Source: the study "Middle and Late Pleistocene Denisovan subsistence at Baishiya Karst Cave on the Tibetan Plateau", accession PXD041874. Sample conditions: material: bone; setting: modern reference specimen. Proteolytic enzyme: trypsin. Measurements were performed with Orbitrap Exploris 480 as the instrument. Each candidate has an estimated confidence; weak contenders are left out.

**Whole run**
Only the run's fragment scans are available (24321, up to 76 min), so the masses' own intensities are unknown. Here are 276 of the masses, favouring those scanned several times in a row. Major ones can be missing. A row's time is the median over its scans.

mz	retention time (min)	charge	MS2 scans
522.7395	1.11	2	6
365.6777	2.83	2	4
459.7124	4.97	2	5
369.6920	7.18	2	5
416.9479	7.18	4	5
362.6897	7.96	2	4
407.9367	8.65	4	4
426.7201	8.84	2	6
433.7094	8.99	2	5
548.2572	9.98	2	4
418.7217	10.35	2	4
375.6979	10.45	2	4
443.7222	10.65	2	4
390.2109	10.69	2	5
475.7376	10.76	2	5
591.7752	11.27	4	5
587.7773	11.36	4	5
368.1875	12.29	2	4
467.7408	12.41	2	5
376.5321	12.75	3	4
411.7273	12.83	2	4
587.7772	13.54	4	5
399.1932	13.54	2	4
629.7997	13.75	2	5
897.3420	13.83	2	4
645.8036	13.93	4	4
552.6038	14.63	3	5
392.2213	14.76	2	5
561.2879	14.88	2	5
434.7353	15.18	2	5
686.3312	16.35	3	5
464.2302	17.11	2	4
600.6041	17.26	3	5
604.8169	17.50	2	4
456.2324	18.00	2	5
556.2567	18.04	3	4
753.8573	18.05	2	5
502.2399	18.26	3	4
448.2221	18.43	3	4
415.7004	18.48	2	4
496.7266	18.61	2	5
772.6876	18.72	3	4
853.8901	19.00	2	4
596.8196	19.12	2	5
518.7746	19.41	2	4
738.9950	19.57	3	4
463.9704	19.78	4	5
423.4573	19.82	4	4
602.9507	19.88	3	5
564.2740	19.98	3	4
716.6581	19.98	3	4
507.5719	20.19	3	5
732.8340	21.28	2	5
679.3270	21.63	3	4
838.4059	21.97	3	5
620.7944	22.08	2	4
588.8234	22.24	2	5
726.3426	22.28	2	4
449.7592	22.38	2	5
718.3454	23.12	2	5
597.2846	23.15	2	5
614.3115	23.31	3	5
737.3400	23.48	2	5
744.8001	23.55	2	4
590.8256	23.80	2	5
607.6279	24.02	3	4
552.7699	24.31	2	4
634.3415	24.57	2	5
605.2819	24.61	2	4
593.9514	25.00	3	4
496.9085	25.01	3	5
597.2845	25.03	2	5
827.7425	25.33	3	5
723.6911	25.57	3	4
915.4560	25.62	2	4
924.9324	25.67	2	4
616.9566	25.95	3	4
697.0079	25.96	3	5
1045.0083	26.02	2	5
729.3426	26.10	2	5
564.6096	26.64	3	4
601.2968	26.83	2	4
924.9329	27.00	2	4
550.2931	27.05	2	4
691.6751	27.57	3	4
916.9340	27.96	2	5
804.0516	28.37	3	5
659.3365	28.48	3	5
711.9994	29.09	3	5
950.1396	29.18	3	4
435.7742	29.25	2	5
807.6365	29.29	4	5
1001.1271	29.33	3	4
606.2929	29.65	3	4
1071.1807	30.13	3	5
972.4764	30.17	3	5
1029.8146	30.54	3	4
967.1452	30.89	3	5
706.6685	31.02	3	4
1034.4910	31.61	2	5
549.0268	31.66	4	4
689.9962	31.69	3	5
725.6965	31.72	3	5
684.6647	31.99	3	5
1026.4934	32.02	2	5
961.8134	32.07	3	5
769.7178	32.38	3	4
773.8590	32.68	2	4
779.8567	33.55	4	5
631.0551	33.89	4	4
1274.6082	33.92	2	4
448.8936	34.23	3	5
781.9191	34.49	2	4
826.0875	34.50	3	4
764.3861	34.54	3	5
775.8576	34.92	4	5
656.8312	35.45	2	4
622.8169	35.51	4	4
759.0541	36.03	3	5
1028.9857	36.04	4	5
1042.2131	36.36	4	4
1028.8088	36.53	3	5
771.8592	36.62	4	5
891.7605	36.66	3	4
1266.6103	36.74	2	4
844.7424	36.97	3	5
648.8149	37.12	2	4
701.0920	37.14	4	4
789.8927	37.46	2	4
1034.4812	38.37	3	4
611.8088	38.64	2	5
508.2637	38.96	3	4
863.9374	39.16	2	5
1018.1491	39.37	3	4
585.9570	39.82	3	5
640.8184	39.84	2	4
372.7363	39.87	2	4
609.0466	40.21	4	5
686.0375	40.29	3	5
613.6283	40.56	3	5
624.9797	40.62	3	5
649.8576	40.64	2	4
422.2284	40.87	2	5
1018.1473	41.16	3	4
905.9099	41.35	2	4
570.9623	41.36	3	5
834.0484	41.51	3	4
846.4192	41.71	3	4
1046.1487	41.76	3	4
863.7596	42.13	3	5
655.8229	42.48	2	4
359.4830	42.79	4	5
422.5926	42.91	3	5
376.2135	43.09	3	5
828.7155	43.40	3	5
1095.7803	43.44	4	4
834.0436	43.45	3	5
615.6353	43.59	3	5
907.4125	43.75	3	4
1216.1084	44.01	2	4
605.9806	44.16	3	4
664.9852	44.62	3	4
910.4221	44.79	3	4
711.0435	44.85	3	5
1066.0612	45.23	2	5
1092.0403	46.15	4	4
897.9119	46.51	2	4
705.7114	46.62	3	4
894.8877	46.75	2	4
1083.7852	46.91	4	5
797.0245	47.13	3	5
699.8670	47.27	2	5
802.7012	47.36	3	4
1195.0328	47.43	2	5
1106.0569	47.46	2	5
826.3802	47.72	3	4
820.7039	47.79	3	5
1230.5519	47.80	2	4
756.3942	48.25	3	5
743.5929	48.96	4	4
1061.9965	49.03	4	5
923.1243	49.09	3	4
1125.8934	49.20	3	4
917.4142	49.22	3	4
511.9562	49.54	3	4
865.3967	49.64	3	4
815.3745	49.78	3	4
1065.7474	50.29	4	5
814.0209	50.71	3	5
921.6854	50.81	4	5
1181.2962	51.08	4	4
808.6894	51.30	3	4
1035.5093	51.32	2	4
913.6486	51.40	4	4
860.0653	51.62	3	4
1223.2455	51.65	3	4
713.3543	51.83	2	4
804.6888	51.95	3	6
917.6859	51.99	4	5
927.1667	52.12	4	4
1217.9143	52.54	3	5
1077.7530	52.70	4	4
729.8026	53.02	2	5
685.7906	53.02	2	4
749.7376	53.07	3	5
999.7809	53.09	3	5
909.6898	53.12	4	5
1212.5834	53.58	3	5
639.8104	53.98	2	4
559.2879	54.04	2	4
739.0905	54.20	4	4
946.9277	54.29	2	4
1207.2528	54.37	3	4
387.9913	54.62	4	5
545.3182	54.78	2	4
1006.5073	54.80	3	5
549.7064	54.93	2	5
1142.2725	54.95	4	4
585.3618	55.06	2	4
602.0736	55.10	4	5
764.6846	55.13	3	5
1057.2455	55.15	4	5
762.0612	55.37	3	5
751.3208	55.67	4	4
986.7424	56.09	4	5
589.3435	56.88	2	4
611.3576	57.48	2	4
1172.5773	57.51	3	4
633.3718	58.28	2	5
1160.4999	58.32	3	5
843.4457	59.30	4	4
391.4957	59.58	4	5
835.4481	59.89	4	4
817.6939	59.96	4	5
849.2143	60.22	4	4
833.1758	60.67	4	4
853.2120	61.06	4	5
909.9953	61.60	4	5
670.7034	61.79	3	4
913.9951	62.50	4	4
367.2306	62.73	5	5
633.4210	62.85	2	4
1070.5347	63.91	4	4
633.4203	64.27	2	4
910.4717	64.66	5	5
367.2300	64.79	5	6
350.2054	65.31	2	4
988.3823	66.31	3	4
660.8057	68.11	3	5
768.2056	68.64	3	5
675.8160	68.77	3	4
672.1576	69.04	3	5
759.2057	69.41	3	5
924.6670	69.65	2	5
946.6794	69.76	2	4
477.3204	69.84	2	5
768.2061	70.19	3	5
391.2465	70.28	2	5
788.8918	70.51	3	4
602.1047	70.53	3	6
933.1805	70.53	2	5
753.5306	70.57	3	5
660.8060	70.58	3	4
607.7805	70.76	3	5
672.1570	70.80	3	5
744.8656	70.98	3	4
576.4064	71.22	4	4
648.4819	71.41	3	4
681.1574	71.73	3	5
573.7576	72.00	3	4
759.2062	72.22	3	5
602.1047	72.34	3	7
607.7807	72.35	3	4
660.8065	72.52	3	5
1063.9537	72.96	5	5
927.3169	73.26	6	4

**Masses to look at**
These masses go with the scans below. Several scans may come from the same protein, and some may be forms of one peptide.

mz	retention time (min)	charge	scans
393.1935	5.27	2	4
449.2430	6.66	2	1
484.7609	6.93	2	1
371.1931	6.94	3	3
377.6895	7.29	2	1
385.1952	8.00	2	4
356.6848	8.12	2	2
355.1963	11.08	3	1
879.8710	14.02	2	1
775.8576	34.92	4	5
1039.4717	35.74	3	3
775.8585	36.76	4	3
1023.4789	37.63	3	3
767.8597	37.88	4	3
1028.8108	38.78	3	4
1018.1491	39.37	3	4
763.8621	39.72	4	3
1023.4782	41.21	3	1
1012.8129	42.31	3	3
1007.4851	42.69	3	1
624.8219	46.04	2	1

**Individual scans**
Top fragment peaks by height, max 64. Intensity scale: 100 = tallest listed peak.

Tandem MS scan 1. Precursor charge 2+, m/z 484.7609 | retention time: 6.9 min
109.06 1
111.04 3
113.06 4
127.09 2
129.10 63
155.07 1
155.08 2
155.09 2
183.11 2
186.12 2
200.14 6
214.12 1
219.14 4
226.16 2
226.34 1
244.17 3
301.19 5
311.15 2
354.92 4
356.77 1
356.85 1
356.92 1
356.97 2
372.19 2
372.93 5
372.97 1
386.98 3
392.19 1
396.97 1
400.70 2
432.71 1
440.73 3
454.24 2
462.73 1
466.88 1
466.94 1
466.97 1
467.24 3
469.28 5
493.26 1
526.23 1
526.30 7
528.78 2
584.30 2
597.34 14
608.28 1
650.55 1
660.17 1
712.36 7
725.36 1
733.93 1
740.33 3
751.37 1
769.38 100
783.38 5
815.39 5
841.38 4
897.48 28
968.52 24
Best match: AKGDAGPAGPK (very high)
Fragment annotation: 127.09 internal-GP-CO, 129.10 y1-H2O, 155.08 internal-GP, 183.11 b2-NH3, 186.12 internal-KG, 200.14 b2, 226.16 y2-H2O, 244.17 y2, 301.19 y3, 372.19 b4, 440.73 y10-NH3++, 469.28 y5, 526.30 y6, 597.34 y7, 712.36 y8, 725.36 b9, 751.37 y9-H2O, 769.38 y9, 897.48 y10, 968.52 parent

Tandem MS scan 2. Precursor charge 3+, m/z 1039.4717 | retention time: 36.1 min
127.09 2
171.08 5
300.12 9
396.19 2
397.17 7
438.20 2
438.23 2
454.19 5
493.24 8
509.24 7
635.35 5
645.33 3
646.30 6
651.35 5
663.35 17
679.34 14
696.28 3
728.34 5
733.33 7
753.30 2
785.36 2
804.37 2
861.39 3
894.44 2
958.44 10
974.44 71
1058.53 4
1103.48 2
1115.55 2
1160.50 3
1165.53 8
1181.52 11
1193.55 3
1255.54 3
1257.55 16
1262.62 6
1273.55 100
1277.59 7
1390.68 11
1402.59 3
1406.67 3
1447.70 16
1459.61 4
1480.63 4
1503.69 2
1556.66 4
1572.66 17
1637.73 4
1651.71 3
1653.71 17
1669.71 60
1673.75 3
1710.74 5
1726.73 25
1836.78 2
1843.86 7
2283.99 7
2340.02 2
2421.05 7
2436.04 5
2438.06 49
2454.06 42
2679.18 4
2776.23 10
Best match: GLP[+15.9949]GPPGAP[+15.9949]GPQGFQGPP[+15.9949]GEP[+15.9949]GEP[+15.9949]GASGP[+15.9949]M[+15.9949]GPR (very low) or GLP[+15.9949]GPPGAP[+15.9949]GPQGFQGPP[+15.9949]GEP[+15.9949]GEP[+15.9949]GASGPM[+15.9949]GP[+15.9949]R (very low) or GLP[+15.9949]GPPGAP[+15.9949]GPQGFQGPP[+15.9949]GEP[+15.9949]GEP[+15.9949]GASGP[+15.9949]MGP[+15.9949]R (very low)
The peaks do not settle the modification site.
Fragment annotation (first sequence): 171.08 internal-P[+15.9949]G, 300.12 internal-P[+15.9949]GE, 396.19 internal-P[+15.9949]GPQ, 397.17 internal-PP[+15.9949]GE, 438.23 b5, 493.24 internal-P[+15.9949]GPPGA, 635.35 a8, 645.33 b8-H2O, 646.30 y6, 663.35 b8, 733.33 y7, 804.37 y8, 861.39 y9, 974.44 y10, 1058.53 b12, 1103.48 y11, 1115.55 b13, 1160.50 y12, 1255.54 y13-H2O, 1262.62 b14, 1273.55 y13, 1390.68 b15, 1402.59 y14, 1447.70 b16, 1459.61 y15, 1572.66 y16, 1651.71 y17-H2O, 1669.71 y17, 1726.73 y18, 1836.78 y19-H2O, 1843.86 b20, 2283.99 y23, 2436.04 y25-H2O, 2454.06 y25, 2679.18 y28, 2776.23 y29

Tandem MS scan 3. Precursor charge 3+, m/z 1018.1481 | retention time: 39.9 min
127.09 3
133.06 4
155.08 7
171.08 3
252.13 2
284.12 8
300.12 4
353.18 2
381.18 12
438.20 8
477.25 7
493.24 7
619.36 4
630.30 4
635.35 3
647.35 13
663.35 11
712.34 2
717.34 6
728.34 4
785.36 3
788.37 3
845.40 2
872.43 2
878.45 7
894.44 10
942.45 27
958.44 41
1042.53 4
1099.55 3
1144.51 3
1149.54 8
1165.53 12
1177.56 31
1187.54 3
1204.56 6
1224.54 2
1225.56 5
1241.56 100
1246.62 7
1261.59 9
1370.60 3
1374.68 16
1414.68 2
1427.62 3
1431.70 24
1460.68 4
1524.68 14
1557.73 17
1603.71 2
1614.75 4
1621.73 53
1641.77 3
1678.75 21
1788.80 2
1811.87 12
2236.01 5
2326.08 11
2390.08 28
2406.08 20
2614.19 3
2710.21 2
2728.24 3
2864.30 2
Best match: GLPGPPGAP[+15.9949]GPQGFQGPPGEPGEP[+15.9949]GASGPM[+15.9949]GPR (very low) or GLPGPP[+15.9949]GAPGPQGFQGPPGEPGEP[+15.9949]GASGPM[+15.9949]GPR (very low) or GLP[+15.9949]GPPGAPGPQGFQGPPGEPGEP[+15.9949]GASGPM[+15.9949]GPR (very low)
The peaks do not settle the modification site.
Fragment annotation (first sequence): 127.09 internal-PG-CO, 155.08 internal-PG, 171.08 internal-P[+15.9949]G, 252.13 internal-PGP, 284.12 internal-PGE, 300.12 internal-GEP[+15.9949], 381.18 internal-PPGE, 438.20 internal-PGEPG, 477.25 internal-PGPPGA, 493.24 internal-PPGAP[+15.9949]G, 619.36 a8, 630.30 y6, 647.35 b8, 717.34 y7, 788.37 y8, 845.40 y9, 894.44 y10-CH4SO, 958.44 y10, 1042.53 b12, 1099.55 b13, 1144.51 y12, 1177.56 y13-CH4SO, 1224.54 y13-NH3, 1241.56 y13, 1246.62 b14, 1370.60 y14, 1374.68 b15, 1414.68 b16-NH3, 1427.62 y15, 1431.70 b16, 1460.68 y16-CH4SO, 1524.68 y16, 1557.73 y17-CH4SO, 1603.71 y17-H2O, 1614.75 y18-CH4SO, 1621.73 y17, 1678.75 y18, 1788.80 y19-H2O, 1811.87 b20, 2236.01 y23, 2406.08 y25, 2710.21 y29-H2O, 2728.24 y29, 2864.30 y31-H2O

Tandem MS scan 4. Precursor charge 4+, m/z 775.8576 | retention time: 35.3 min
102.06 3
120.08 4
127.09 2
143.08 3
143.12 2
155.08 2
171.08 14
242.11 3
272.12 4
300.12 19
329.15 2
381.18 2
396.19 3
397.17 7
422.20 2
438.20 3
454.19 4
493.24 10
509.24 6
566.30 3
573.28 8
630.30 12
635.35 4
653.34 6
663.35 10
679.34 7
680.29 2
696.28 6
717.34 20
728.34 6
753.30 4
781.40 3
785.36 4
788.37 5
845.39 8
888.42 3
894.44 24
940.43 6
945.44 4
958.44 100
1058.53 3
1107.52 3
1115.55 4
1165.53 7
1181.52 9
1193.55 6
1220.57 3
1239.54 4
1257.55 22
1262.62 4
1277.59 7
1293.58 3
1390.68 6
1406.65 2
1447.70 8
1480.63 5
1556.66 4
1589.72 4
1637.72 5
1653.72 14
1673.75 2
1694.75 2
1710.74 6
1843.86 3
Best match: GLP[+15.9949]GPPGAP[+15.9949]GPQGFQGPP[+15.9949]GEP[+15.9949]GEP[+15.9949]GASGPM[+15.9949]GPR (very low) or GLP[+15.9949]GPP[+15.9949]GAPGPQGFQGPP[+15.9949]GEP[+15.9949]GEP[+15.9949]GASGP[+15.9949]MGPR (very low) or GLP[+15.9949]GPPGAP[+15.9949]GPQGFQGPP[+15.9949]GEP[+15.9949]GEP[+15.9949]GASGP[+15.9949]MGPR (very low) or GLPGPP[+15.9949]GAP[+15.9949]GPQGFQGPP[+15.9949]GEP[+15.9949]GEP[+15.9949]GASGP[+15.9949]MGPR (very low)
The peaks do not settle the modification site.
Fragment annotation (first sequence): 102.06 imm(E), 120.08 imm(F), 127.09 internal-GP-CO, 143.08 internal-P[+15.9949]G-CO, 143.12 a2, 155.08 internal-GP, 171.08 internal-P[+15.9949]G, 242.11 internal-GAP[+15.9949], 300.12 internal-P[+15.9949]GE, 329.15 internal-P[+15.9949]GAS, 396.19 internal-P[+15.9949]GPQ, 397.17 internal-PP[+15.9949]GE, 422.20 internal-P[+15.9949]GPPG, 493.24 internal-P[+15.9949]GPPGA, 566.30 y6-CH4SO, 573.28 y5, 630.30 y6, 635.35 a8, 653.34 y7-CH4SO, 663.35 b8, 717.34 y7, 781.40 y9-CH4SO, 788.37 y8, 845.39 y9, 894.44 y10-CH4SO, 940.43 y10-H2O, 958.44 y10, 1058.53 b12, 1115.55 b13, 1193.55 y13-CH4SO, 1239.54 y13-H2O, 1257.55 y13, 1262.62 b14, 1390.68 b15, 1447.70 b16, 1556.66 y16, 1589.72 y17-CH4SO, 1653.72 y17, 1710.74 y18, 1843.86 b20

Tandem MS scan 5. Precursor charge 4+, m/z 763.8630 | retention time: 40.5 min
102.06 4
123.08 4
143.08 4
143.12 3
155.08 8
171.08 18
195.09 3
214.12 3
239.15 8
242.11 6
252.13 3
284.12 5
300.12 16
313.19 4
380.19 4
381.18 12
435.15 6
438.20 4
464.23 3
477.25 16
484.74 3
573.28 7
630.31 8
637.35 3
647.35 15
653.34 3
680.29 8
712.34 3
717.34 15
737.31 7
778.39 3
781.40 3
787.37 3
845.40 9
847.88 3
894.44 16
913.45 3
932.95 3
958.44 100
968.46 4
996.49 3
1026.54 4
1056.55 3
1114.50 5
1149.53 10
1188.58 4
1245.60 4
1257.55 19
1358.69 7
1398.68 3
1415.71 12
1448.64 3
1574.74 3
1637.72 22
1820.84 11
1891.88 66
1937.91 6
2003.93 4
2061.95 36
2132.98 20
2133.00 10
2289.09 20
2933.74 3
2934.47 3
Best match: GLPGPPGAPGPQGFQGPPGEP[+15.9949]GEP[+15.9949]GASGPM[+15.9949]GPR (very low) or GLPGPPGAPGPQGFQGPPGEP[+15.9949]GEP[+15.9949]GASGP[+15.9949]MGPR (very low) or GLPGPPGAPGPQGFQGPPGEP[+15.9949]GEP[+15.9949]GASGPMGP[+15.9949]R (very low)
The peaks do not settle the modification site.
Fragment annotation (first sequence): 102.06 imm(E), 143.08 internal-P[+15.9949]G-CO, 143.12 a2, 155.08 internal-PG, 171.08 internal-P[+15.9949]G, 242.11 internal-P[+15.9949]GA, 252.13 internal-PGP, 284.12 internal-PGE, 300.12 internal-GEP[+15.9949], 380.19 internal-PGPQ, 381.18 internal-PPGE, 477.25 internal-PGPPGA, 573.28 y5, 630.31 y6, 647.35 b8, 653.34 y7-CH4SO, 717.34 y7, 781.40 y9-CH4SO, 845.40 y9, 847.88 y18++, 958.44 y10, 1026.54 b12, 1257.55 y13, 1358.69 b15, 1398.68 b16-NH3, 1415.71 b16, 1637.72 y17

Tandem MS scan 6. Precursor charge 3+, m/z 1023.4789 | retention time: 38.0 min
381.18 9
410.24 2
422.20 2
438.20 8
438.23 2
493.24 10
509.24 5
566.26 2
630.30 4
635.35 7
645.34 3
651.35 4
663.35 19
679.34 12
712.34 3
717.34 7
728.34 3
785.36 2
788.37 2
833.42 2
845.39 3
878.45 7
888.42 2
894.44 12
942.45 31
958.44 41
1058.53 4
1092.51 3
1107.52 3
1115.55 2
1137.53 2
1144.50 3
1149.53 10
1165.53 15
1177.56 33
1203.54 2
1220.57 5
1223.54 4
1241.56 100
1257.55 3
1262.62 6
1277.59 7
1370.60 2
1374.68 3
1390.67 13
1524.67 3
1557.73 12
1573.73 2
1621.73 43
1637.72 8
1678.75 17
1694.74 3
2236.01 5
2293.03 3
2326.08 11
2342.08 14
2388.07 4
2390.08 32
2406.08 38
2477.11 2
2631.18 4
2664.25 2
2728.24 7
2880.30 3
Best match: GLP[+15.9949]GPPGAP[+15.9949]GPQGFQGPPGEPGEP[+15.9949]GASGPM[+15.9949]GPR (low) or GLP[+15.9949]GPPGAP[+15.9949]GPQGFQGPPGEPGEP[+15.9949]GASGP[+15.9949]MGPR (very low) or GLP[+15.9949]GPPGAP[+15.9949]GPQGFQGPPGEPGEP[+15.9949]GASGPMGP[+15.9949]R (very low)
The peaks do not settle the modification site.
Fragment annotation (first sequence): 381.18 internal-PPGE, 410.24 a5, 422.20 internal-P[+15.9949]GPPG, 438.20 internal-PGEPG, 438.23 b5, 493.24 internal-P[+15.9949]GPPGA, 630.30 y6, 635.35 a8, 645.34 b8-H2O, 663.35 b8, 717.34 y7, 788.37 y8, 833.42 b10, 845.39 y9, 894.44 y10-CH4SO, 958.44 y10, 1058.53 b12, 1115.55 b13, 1144.50 y12, 1177.56 y13-CH4SO, 1203.54 y25++, 1223.54 y13-H2O, 1241.56 y13, 1262.62 b14, 1370.60 y14, 1390.67 b15, 1524.67 y16, 1557.73 y17-CH4SO, 1621.73 y17, 1678.75 y18, 2236.01 y23, 2293.03 y24, 2342.08 y25-CH4SO, 2388.07 y25-H2O, 2406.08 y25, 2477.11 y26, 2631.18 y28, 2664.25 y29-CH4SO, 2728.24 y29, 2880.30 y31-H2O

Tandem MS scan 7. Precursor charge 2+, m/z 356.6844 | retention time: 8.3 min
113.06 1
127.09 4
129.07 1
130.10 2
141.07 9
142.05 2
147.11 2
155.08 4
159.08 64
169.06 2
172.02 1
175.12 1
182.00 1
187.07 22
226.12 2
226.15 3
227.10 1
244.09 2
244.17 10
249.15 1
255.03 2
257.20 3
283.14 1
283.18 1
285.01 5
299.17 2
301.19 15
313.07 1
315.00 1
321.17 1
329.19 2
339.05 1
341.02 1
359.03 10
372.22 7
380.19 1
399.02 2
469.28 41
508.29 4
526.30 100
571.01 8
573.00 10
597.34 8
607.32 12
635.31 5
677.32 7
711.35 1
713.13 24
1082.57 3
Relative to scan 1, the neutral mass is about 256.15 Da lighter. Shared peaks include that scan's y2, y3, y5, y6 and y7.
Best match: DAGPAGPK (very high)
Fragment annotation: 127.09 internal-GP-CO, 129.07 internal-AG, 147.11 y1, 155.08 internal-GP, 159.08 a2, 169.06 b2-H2O, 187.07 b2, 226.12 internal-AGP, 226.15 y2-H2O, 244.09 b3, 244.17 y2, 283.14 internal-GPAG, 283.18 y3-H2O, 299.17 y7++, 301.19 y3, 372.22 y4, 469.28 y5, 526.30 y6, 597.34 y7

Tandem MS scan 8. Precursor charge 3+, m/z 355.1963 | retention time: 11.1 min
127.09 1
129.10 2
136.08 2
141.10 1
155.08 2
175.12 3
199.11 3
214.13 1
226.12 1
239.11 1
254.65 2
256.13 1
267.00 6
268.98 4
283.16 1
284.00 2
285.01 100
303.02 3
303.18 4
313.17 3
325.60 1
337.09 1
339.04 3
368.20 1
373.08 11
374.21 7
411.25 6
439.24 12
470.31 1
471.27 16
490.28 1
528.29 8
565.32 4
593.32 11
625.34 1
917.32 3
Best match: GRPGAPGPAGAR (very high)
Fragment annotation: 175.12 y1, 214.13 b2, 226.12 internal-PGA, 303.18 y3, 313.17 y7++, 368.20 b4, 374.21 y4, 411.25 a5, 439.24 b5, 471.27 y5, 528.29 y6, 565.32 a7, 593.32 b7, 625.34 y7

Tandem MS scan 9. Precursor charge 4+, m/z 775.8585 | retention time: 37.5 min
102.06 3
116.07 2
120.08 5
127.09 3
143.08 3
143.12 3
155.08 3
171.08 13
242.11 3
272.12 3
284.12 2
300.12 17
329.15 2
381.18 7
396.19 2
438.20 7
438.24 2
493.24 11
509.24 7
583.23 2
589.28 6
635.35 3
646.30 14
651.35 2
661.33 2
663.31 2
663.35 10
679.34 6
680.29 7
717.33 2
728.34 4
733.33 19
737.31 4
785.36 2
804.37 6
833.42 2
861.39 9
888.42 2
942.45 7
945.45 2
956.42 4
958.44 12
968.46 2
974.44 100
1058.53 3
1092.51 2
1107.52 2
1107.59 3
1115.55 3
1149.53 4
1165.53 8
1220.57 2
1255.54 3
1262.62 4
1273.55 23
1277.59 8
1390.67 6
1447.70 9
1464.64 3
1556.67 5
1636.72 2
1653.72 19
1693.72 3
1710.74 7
Best match: GLP[+15.9949]GPP[+15.9949]GAPGPQGFQGPPGEP[+15.9949]GEP[+15.9949]GASGP[+15.9949]M[+15.9949]GPR (moderate)
Fragment annotation: 102.06 imm(E), 120.08 imm(F), 127.09 internal-GP-CO, 143.08 internal-P[+15.9949]G-CO, 143.12 a2, 155.08 internal-GP, 171.08 internal-P[+15.9949]G, 242.11 internal-P[+15.9949]GA, 284.12 internal-PGE, 300.12 internal-GEP[+15.9949], 329.15 internal-P[+15.9949]GAS, 381.18 internal-P[+15.9949]GPP[+15.9949], 396.19 internal-P[+15.9949]GAPG, 438.20 internal-P[+15.9949]GPP[+15.9949]G, 438.24 b5, 493.24 internal-PP[+15.9949]GAPG, 509.24 internal-P[+15.9949]GPP[+15.9949]GA, 583.23 internal-PGEP[+15.9949]GE, 589.28 y5, 646.30 y6, 651.35 a8, 661.33 b8-H2O, 679.34 b8, 733.33 y7, 804.37 y8, 833.42 b10, 861.39 y9, 956.42 y10-H2O, 974.44 y10, 1058.53 b12, 1115.55 b13, 1255.54 y13-H2O, 1262.62 b14, 1273.55 y13, 1390.67 b15, 1447.70 b16, 1556.67 y16, 1653.72 y17, 1693.72 y18-NH3, 1710.74 y18

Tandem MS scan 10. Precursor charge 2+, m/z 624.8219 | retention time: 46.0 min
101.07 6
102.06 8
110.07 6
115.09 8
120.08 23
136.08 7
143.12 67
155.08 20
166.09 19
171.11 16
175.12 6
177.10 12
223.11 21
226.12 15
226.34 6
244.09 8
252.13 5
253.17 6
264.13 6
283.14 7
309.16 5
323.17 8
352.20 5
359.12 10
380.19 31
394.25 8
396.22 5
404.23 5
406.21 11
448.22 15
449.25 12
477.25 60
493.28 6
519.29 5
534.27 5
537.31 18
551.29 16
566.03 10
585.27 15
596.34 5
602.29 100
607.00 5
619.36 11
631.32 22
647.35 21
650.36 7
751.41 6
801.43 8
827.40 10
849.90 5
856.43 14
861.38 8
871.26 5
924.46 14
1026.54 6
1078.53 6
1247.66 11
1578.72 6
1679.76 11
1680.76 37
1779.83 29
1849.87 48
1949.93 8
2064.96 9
Best match: GLPGPPGAPGPQGF (very high)
Fragment annotation: 101.07 imm(Q), 120.08 imm(F), 143.12 a2, 166.09 y1, 171.11 b2, 223.11 y2, 226.12 internal-PGA, 252.13 internal-PGP, 283.14 internal-GPQ, 309.16 internal-GPPG, 323.17 internal-PPGA, 380.19 internal-PGPQ, 404.23 b5-H2O, 406.21 internal-PGPPG, 448.22 y4, 477.25 internal-PGPPGA, 519.29 b6, 585.27 y6-NH3, 602.29 y6, 619.36 a8, 647.35 b8, 801.43 b10, 827.40 y9, 924.46 y10, 1026.54 b12, 1078.53 y12

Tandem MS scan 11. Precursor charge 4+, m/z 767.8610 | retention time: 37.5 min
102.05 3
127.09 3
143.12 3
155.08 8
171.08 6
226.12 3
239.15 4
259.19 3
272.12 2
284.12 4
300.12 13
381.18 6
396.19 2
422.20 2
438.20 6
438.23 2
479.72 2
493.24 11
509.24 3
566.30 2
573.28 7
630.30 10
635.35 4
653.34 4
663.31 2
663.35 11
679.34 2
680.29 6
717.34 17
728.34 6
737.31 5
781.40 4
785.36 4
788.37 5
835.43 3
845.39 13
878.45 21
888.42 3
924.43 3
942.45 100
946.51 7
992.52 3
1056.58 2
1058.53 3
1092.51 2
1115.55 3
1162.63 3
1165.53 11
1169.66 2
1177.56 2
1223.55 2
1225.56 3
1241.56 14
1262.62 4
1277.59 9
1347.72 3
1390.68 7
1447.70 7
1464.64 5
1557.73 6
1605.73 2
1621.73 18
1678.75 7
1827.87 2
Best match: GLP[+15.9949]GPPGAP[+15.9949]GPQGFQGPPGEP[+15.9949]GEPGASGPM[+15.9949]GPR (very low) or GLP[+15.9949]GPP[+15.9949]GAPGPQGFQGPPGEP[+15.9949]GEPGASGPM[+15.9949]GPR (very low) or GLP[+15.9949]GPPGAP[+15.9949]GPQGFQGPPGEP[+15.9949]GEPGASGP[+15.9949]MGPR (very low)
The peaks do not settle the modification site.
Fragment annotation (first sequence): 102.05 imm(E), 127.09 internal-GP-CO, 143.12 a2, 155.08 internal-GP, 171.08 internal-P[+15.9949]G, 226.12 internal-PQ, 284.12 internal-PGE, 300.12 internal-GEP[+15.9949], 381.18 internal-PPGE, 396.19 internal-P[+15.9949]GPQ, 422.20 internal-P[+15.9949]GPPG, 438.23 b5, 493.24 internal-P[+15.9949]GPPGA, 566.30 y6-CH4SO, 573.28 y5, 630.30 y6, 635.35 a8, 653.34 y7-CH4SO, 663.35 b8, 717.34 y7, 781.40 y9-CH4SO, 788.37 y8, 845.39 y9, 878.45 y10-CH4SO, 924.43 y10-H2O, 942.45 y10, 1058.53 b12, 1115.55 b13, 1177.56 y13-CH4SO, 1223.55 y13-H2O, 1241.56 y13, 1262.62 b14, 1390.68 b15, 1447.70 b16, 1557.73 y17-CH4SO, 1621.73 y17, 1678.75 y18, 1827.87 b20

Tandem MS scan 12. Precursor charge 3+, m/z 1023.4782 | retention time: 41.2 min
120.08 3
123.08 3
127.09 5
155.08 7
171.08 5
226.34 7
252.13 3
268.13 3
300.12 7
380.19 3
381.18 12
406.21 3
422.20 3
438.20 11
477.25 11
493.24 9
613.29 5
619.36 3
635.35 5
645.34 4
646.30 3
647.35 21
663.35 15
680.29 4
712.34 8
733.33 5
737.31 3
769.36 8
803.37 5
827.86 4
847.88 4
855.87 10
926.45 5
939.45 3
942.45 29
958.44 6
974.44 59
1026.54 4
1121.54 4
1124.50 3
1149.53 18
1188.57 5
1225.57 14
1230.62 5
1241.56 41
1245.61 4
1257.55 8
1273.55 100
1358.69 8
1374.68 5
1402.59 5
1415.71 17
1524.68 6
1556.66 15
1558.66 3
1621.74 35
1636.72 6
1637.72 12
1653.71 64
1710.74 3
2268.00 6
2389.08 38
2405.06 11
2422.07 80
Best match: GLPGPPGAPGPQGFQGPPGEP[+15.9949]GEP[+15.9949]GASGP[+15.9949]M[+15.9949]GPR (very low) or GLPGPPGAPGPQGFQGPPGEP[+15.9949]GEP[+15.9949]GASGPM[+15.9949]GP[+15.9949]R (very low)
The peaks do not settle the modification site.
Fragment annotation (first sequence): 120.08 imm(F), 127.09 internal-PG-CO, 155.08 internal-PG, 171.08 internal-P[+15.9949]G, 252.13 internal-PGP, 300.12 internal-GEP[+15.9949], 380.19 internal-PGPQ, 381.18 internal-PPGE, 406.21 internal-PGPPG, 477.25 internal-PGPPGA, 619.36 a8, 646.30 y6, 647.35 b8, 733.33 y7, 855.87 y18++, 974.44 y10, 1026.54 b12, 1230.62 b14, 1273.55 y13, 1358.69 b15, 1402.59 y14, 1415.71 b16, 1556.66 y16, 1653.71 y17, 1710.74 y18, 2268.00 y23, 2405.06 y25-NH3, 2422.07 y25

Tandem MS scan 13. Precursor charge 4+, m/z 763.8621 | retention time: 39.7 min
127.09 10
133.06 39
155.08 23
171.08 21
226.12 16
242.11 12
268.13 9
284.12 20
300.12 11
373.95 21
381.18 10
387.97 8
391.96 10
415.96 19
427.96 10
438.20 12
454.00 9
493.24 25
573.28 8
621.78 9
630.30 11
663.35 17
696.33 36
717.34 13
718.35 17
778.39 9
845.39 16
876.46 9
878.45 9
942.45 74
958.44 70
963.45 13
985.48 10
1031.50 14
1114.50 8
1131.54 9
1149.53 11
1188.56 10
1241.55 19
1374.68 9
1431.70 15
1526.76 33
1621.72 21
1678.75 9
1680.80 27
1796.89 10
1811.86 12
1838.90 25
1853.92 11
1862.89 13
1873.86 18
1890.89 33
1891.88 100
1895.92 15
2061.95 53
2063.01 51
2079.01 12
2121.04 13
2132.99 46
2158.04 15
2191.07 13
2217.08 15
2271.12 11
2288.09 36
Best match: GLP[+15.9949]GPPGAPGPQGFQGPPGEP[+15.9949]GEPGASGPM[+15.9949]GPR (very low) or GLPGPP[+15.9949]GAPGPQGFQGPPGEP[+15.9949]GEPGASGPM[+15.9949]GPR (very low) or GLP[+15.9949]GPPGAPGPQGFQGPPGEPGEP[+15.9949]GASGPM[+15.9949]GPR (very low)
The peaks do not settle the modification site.
Fragment annotation (first sequence): 573.28 y5, 630.30 y6, 663.35 b8, 717.34 y7, 845.39 y9, 878.45 y10-CH4SO, 942.45 y10, 1241.55 y13, 1374.68 b15, 1431.70 b16, 1621.72 y17, 1678.75 y18, 1811.86 b20

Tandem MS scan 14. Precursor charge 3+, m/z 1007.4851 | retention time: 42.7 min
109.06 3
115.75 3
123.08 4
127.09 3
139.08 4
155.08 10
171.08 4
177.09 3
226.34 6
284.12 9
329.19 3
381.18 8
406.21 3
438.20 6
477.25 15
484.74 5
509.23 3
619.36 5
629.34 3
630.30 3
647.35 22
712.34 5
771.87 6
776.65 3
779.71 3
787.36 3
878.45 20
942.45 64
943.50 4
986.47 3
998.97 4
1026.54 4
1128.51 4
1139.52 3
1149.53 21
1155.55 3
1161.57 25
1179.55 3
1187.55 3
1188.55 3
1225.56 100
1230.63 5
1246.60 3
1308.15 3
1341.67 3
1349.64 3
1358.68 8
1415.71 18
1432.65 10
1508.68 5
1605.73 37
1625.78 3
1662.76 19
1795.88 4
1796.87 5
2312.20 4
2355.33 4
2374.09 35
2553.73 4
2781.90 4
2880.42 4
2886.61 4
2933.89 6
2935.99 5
Best match: GLPGPPGAPGPQGFQGPPGEPGEPGASGPM[+15.9949]GPR (very low) or GLPGPPGAPGPQGFQGPPGEPGEPGASGP[+15.9949]MGPR (very low)
The peaks do not settle the modification site.
Fragment annotation (first sequence): 127.09 internal-PG-CO, 155.08 internal-PG, 284.12 internal-PGE, 329.19 y3, 381.18 internal-PPGE, 406.21 internal-PGPPG, 438.20 internal-PGEPG, 477.25 internal-PGPPGA, 509.23 internal-PGEPGA, 619.36 a8, 629.34 b8-H2O, 630.30 y6, 647.35 b8, 878.45 y10-CH4SO, 942.45 y10, 1026.54 b12, 1128.51 y12, 1155.55 y25-CH4SO++, 1161.57 y13-CH4SO, 1187.55 y25++, 1225.56 y13, 1230.63 b14, 1341.67 b15-NH3, 1358.68 b15, 1415.71 b16, 1508.68 y16, 1605.73 y17, 1662.76 y18, 1795.88 b20, 1796.87 b20 iso1, 2374.09 y25

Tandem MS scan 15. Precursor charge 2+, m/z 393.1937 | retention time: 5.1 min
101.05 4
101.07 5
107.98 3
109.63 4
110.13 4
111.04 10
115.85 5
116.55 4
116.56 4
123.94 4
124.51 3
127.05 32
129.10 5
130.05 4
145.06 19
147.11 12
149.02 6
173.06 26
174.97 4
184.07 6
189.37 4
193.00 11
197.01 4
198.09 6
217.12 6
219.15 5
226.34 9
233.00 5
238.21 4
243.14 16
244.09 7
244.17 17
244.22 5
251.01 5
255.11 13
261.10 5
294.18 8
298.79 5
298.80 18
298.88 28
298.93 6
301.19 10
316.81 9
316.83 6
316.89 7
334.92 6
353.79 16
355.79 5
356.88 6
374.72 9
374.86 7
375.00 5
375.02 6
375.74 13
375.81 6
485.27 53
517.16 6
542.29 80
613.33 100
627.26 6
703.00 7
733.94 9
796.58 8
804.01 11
Relative to scan 7, the neutral mass is about 73.02 Da heavier. Shared peaks include that scan's y1, y2 and y3. Shifted by that mass: that scan's y5 to 542.29 (y6 here).
Best match: GDAGP[+15.9949]AGPK (moderate)
Fragment annotation: 129.10 y1-H2O, 145.06 a2, 147.11 y1, 173.06 b2, 243.14 y5++, 244.09 b3, 244.17 y2, 301.19 y3, 485.27 y5, 542.29 y6, 613.33 y7

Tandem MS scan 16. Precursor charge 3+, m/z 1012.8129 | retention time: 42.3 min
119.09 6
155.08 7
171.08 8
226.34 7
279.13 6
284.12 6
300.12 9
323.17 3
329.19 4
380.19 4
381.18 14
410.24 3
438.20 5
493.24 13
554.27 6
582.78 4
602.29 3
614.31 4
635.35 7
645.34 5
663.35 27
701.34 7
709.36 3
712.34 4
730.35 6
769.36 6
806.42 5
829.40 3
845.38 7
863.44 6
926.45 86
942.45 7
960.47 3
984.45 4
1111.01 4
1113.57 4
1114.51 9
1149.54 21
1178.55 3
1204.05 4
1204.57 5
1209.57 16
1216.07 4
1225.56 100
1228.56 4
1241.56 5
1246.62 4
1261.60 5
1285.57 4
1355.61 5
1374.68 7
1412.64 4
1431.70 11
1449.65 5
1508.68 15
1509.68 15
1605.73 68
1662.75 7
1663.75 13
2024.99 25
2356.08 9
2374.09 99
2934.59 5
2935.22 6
Best match: GLP[+15.9949]GPPGAPGPQGFQGPPGEP[+15.9949]GEPGASGPMGPR (very low) or GLP[+15.9949]GPPGAPGPQGFQGPP[+15.9949]GEPGEPGASGPMGPR (very low)
The peaks do not settle the modification site.
Fragment annotation (first sequence): 155.08 internal-GP, 171.08 internal-P[+15.9949]G, 284.12 internal-PGE, 300.12 internal-GEP[+15.9949], 323.17 b4-H2O, 329.19 y3, 380.19 internal-PGPQ, 381.18 internal-PPGE, 493.24 internal-P[+15.9949]GPPGA, 614.31 y6, 635.35 a8, 645.34 b8-H2O, 663.35 b8, 701.34 y7, 829.40 y9, 926.45 y10, 1225.56 y13, 1246.62 b14, 1374.68 b15, 1431.70 b16, 1508.68 y16, 1509.68 y16 iso1, 1605.73 y17, 1662.75 y18, 1663.75 y18 iso1, 2356.08 y25-H2O, 2374.09 y25

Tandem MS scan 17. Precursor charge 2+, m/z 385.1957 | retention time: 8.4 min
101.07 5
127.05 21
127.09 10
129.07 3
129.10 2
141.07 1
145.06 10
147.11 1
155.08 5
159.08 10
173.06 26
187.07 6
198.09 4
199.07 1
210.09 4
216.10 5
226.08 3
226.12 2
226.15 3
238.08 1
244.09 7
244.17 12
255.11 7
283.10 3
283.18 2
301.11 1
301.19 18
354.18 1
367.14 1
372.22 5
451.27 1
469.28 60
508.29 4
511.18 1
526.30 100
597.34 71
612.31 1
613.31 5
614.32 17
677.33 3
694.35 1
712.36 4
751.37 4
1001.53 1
Against scan 7, the neutral mass is about 57.02 Da heavier. The peaks in common include that scan's y1, y2, y3, y4, y5, y6 and y7. Moved by the same mass: that scan's b2 to 244.09 (b3 here), b3 to 301.11 (b4 here).
Best match: GDAGPAGPK (very high)
Fragment annotation: 101.07 internal-AG-CO, 127.09 internal-GP-CO, 129.07 internal-AG, 129.10 y1-H2O, 145.06 a2, 147.11 y1, 155.08 internal-GP, 159.08 internal-DA-CO, 173.06 b2, 187.07 internal-DA, 216.10 a3, 226.08 b3-H2O, 226.12 internal-AGP, 226.15 y2-H2O, 244.09 b3, 244.17 y2, 283.10 b4-H2O, 283.18 y3-H2O, 301.11 b4, 301.19 y3, 372.22 y4, 469.28 y5, 526.30 y6, 597.34 y7, 694.35 y8-H2O, 712.36 y8

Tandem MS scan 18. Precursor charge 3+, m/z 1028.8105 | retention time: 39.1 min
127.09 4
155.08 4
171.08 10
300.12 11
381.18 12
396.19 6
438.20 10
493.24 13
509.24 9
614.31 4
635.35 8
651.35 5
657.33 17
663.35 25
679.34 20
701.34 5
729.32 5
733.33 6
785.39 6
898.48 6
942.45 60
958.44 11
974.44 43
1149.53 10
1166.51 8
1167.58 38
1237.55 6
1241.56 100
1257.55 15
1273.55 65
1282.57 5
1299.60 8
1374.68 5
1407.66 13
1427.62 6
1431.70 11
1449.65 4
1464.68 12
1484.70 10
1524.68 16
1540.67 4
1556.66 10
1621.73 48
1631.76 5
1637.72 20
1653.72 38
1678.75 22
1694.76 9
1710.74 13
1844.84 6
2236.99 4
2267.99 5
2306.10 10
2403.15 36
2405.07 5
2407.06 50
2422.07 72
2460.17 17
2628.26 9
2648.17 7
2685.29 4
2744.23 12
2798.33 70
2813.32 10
Best match: GLP[+15.9949]GPPGAPGPQGFQGP[+15.9949]P[+15.9949]GEP[+15.9949]GEP[+15.9949]GASGPMGPR (very low) or GLPGPP[+15.9949]GAPGPQGFQGP[+15.9949]P[+15.9949]GEP[+15.9949]GEP[+15.9949]GASGPMGPR (very low)
The peaks do not settle the modification site.
Fragment annotation (first sequence): 300.12 internal-P[+15.9949]GE, 493.24 internal-P[+15.9949]GPPGA, 614.31 y6, 635.35 a8, 663.35 b8, 701.34 y7, 942.45 y10, 1241.56 y13, 1374.68 b15, 1427.62 y15, 1431.70 b16, 1540.67 y16, 1653.72 y17, 1710.74 y18, 2267.99 y23, 2422.07 y25, 2744.23 y29

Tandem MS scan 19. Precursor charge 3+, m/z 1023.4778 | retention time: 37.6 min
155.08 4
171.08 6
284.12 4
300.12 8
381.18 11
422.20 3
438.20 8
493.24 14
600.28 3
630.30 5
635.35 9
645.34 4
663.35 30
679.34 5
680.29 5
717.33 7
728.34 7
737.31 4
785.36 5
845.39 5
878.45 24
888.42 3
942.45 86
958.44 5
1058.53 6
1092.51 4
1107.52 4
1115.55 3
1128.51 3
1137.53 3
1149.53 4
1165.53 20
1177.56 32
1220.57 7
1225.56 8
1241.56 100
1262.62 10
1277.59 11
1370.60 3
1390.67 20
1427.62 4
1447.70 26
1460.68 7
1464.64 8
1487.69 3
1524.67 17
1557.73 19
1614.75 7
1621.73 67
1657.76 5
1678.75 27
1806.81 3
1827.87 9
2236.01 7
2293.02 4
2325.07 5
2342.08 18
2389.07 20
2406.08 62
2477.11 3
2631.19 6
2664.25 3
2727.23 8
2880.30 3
Best match: GLP[+15.9949]GPPGAP[+15.9949]GPQGFQGPPGEP[+15.9949]GEPGASGPM[+15.9949]GPR (low) or GLPGPP[+15.9949]GAP[+15.9949]GPQGFQGPPGEP[+15.9949]GEPGASGPM[+15.9949]GPR (very low) or GLP[+15.9949]GPPGAP[+15.9949]GPQGFQGPPGEP[+15.9949]GEPGASGP[+15.9949]MGPR (very low) or GLP[+15.9949]GPPGAP[+15.9949]GPQGFQGPPGEP[+15.9949]GEPGASGPMGP[+15.9949]R (very low)
The peaks do not settle the modification site.
Fragment annotation (first sequence): 155.08 internal-GP, 171.08 internal-P[+15.9949]G, 284.12 internal-PGE, 300.12 internal-GEP[+15.9949], 381.18 internal-PPGE, 422.20 internal-P[+15.9949]GPPG, 493.24 internal-P[+15.9949]GPPGA, 600.28 internal-P[+15.9949]GPQGF, 630.30 y6, 635.35 a8, 645.34 b8-H2O, 663.35 b8, 717.33 y7, 845.39 y9, 878.45 y10-CH4SO, 942.45 y10, 1058.53 b12, 1115.55 b13, 1128.51 y12, 1177.56 y13-CH4SO, 1241.56 y13, 1262.62 b14, 1370.60 y14, 1390.67 b15, 1427.62 y15, 1447.70 b16, 1460.68 y16-CH4SO, 1524.67 y16, 1557.73 y17-CH4SO, 1614.75 y18-CH4SO, 1621.73 y17, 1678.75 y18, 1806.81 y19, 1827.87 b20, 2236.01 y23, 2293.02 y24, 2342.08 y25-CH4SO, 2406.08 y25, 2477.11 y26, 2631.19 y28, 2664.25 y29-CH4SO, 2880.30 y31-H2O

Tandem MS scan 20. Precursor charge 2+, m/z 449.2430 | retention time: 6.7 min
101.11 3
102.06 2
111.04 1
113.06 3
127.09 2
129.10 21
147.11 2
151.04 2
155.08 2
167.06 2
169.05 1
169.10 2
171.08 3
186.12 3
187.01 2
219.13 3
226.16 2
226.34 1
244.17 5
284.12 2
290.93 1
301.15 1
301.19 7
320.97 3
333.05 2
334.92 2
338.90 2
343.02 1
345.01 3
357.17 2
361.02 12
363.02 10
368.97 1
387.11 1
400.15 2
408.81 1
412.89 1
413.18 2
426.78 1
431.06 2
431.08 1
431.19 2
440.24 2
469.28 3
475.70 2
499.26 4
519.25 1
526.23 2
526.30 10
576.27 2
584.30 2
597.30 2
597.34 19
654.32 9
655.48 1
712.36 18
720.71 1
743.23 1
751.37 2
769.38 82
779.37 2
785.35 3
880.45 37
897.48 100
Against scan 1, this peptide measures about 71.04 Da lighter. The peaks in common include scan 1's y2, y3, y5, y6, y7, y8 and y9. Moved by the same mass: scan 1's b4 to 301.15 (b3 here), b9 to 654.32 (b8 here).
Best match: KGDAGPAGPK (very high)
Fragment annotation: 101.11 a1, 129.10 y1-H2O, 147.11 y1, 169.10 b2-NH3, 186.12 b2, 226.16 y2-H2O, 244.17 y2, 284.12 b3-NH3, 301.15 b3, 301.19 y3, 440.24 parent-H2O++, 469.28 y5, 526.30 y6, 597.30 b7, 597.34 y7, 654.32 b8, 712.36 y8, 751.37 b9, 769.38 y9, 897.48 parent

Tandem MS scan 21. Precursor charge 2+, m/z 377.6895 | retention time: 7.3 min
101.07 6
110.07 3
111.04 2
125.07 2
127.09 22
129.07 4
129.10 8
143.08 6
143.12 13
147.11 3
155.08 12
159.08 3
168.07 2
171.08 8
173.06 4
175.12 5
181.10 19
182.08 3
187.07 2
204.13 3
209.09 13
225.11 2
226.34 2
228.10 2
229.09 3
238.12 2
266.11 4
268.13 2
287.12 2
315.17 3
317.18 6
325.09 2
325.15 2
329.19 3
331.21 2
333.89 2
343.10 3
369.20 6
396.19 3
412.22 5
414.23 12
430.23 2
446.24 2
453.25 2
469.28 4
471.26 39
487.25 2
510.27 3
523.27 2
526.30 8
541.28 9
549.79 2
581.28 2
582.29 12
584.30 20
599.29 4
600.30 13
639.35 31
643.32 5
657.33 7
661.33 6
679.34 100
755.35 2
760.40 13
Best match: GPP[+15.9949]GP[+15.9949]P[+15.9949]GK (very low)
Fragment annotation: 127.09 a2, 129.10 y1-H2O, 147.11 y1, 155.08 b2, 204.13 y2, 268.13 b3, 317.18 y3, 325.15 b4, 412.22 y4-H2O, 430.23 y4, 487.25 y5, 600.30 y6

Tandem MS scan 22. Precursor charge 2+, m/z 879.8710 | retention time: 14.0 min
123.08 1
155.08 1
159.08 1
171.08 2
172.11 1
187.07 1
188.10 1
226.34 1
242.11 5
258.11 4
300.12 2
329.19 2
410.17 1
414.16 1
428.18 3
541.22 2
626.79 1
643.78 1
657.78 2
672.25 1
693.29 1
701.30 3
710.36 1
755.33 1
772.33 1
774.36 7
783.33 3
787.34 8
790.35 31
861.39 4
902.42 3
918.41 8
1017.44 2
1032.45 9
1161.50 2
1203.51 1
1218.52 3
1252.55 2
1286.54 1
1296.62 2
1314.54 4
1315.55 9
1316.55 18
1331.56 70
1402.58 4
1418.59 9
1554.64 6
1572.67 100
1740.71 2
Best match: GEPGSP[+15.9949]GENGAP[+15.9949]GQM[+15.9949]GP[+15.9949]R (moderate)
Fragment annotation: 155.08 internal-PG, 159.08 a2, 171.08 internal-P[+15.9949]G, 187.07 b2, 242.11 internal-PGS, 258.11 internal-GSP[+15.9949], 300.12 internal-P[+15.9949]GE, 410.17 b5-H2O, 414.16 internal-P[+15.9949]GEN, 428.18 b5, 541.22 b6, 657.78 y13-NH3++, 790.35 y7, 861.39 y8, 918.41 y9, 1032.45 y10, 1161.50 y11, 1218.52 y12, 1314.54 y13-NH3, 1331.56 y13, 1418.59 y14, 1572.67 y16

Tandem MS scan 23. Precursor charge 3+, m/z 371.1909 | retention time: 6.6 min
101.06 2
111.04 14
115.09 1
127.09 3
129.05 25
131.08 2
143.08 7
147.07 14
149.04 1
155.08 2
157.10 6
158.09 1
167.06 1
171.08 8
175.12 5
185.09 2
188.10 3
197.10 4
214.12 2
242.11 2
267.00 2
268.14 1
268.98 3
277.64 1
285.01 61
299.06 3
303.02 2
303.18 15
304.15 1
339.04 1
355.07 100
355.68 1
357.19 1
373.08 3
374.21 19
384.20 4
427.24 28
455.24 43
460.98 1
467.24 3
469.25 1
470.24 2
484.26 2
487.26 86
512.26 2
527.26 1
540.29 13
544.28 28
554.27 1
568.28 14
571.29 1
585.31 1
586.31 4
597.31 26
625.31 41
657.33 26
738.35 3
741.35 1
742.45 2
Against scan 8, the neutral mass is about 47.98 Da heavier. Shared peaks include scan 8's y1, y3 and y4.
Best match: GRP[+15.9949]GAP[+15.9949]GP[+15.9949]AGAR (moderate)
Fragment annotation: 143.08 internal-P[+15.9949]G-CO, 157.10 internal-AP[+15.9949]-CO, 158.09 y1-NH3, 171.08 internal-P[+15.9949]G, 175.12 y1, 185.09 internal-AP[+15.9949], 197.10 b2-NH3, 242.11 internal-P[+15.9949]GA, 303.18 y3, 304.15 b7-H2O++, 357.19 y4-NH3, 374.21 y4, 384.20 b4, 427.24 a5, 455.24 b5, 470.24 y5-NH3, 487.26 y5, 527.26 y6-NH3, 540.29 a6, 544.28 y6, 568.28 b6, 597.31 a7, 625.31 b7, 657.33 y7, 738.35 b8

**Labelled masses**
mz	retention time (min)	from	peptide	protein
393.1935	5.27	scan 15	GDAGP[+15.9949]AGPK (uncertain)	COL1A1, if the peptide is right
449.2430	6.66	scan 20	KGDAGPAGPK	COL1A1
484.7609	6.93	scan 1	AKGDAGPAGPK	COL1A1
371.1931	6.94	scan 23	GRP[+15.9949]GAP[+15.9949]GP[+15.9949]AGAR (uncertain)	COL1A1, if the peptide is right
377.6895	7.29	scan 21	GPP[+15.9949]GP[+15.9949]P[+15.9949]GK (only a guess)	COL1A1, if the peptide is right
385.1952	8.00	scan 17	GDAGPAGPK	COL1A1
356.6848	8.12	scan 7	DAGPAGPK	COL1A1
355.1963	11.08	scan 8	GRPGAPGPAGAR	COL1A1
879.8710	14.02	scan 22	GEPGSP[+15.9949]GENGAP[+15.9949]GQM[+15.9949]GP[+15.9949]R (uncertain)	COL1A1, if the peptide is right
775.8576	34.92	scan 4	GLP[+15.9949]GPPGAP[+15.9949]GPQGFQGPP[+15.9949]GEP[+15.9949]GEP[+15.9949]GASGPM[+15.9949]GPR (only a guess)	COL1A1, if the peptide is right
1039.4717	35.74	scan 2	GLP[+15.9949]GPPGAP[+15.9949]GPQGFQGPP[+15.9949]GEP[+15.9949]GEP[+15.9949]GASGP[+15.9949]M[+15.9949]GPR (only a guess)	COL1A1, if the peptide is right
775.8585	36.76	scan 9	GLP[+15.9949]GPP[+15.9949]GAPGPQGFQGPPGEP[+15.9949]GEP[+15.9949]GASGP[+15.9949]M[+15.9949]GPR (uncertain)	COL1A1, if the peptide is right
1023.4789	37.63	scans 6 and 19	GLP[+15.9949]GPPGAP[+15.9949]GPQGFQGPPGEPGEP[+15.9949]GASGPM[+15.9949]GPR (only a guess)	COL1A1, if the peptide is right
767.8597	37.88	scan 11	GLP[+15.9949]GPPGAP[+15.9949]GPQGFQGPPGEP[+15.9949]GEPGASGPM[+15.9949]GPR (only a guess)	COL1A1, if the peptide is right
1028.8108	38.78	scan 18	GLP[+15.9949]GPPGAPGPQGFQGP[+15.9949]P[+15.9949]GEP[+15.9949]GEP[+15.9949]GASGPMGPR (only a guess)	COL1A1, if the peptide is right
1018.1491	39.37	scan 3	GLPGPPGAP[+15.9949]GPQGFQGPPGEPGEP[+15.9949]GASGPM[+15.9949]GPR (only a guess)	COL1A1, if the peptide is right
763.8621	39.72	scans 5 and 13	GLPGPPGAPGPQGFQGPPGEP[+15.9949]GEP[+15.9949]GASGPM[+15.9949]GPR (only a guess)	COL1A1, if the peptide is right
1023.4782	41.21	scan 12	GLPGPPGAPGPQGFQGPPGEP[+15.9949]GEP[+15.9949]GASGP[+15.9949]M[+15.9949]GPR (only a guess)	COL1A1, if the peptide is right
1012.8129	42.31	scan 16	GLP[+15.9949]GPPGAPGPQGFQGPPGEP[+15.9949]GEPGASGPMGPR (only a guess)	COL1A1, if the peptide is right
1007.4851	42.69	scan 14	GLPGPPGAPGPQGFQGPPGEPGEPGASGPM[+15.9949]GPR (only a guess)	COL1A1, if the peptide is right
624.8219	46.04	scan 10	GLPGPPGAPGPQGF	COL1A1

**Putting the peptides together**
- Scans 1, 7, 8, 10, 17 and 20: 6 peptides of Collagen type I alpha 1 chain (COL1A1, A0A8C6G482, Moschus moschiferus). These scans cover residues 187-200, 275-285 and 310-321 of its 1463 residues. Scans 2, 3, 4, 5, 6, 9, 11, 12, 13, 14, 15, 16, 18, 19, 21, 22 and 23 may belong here too.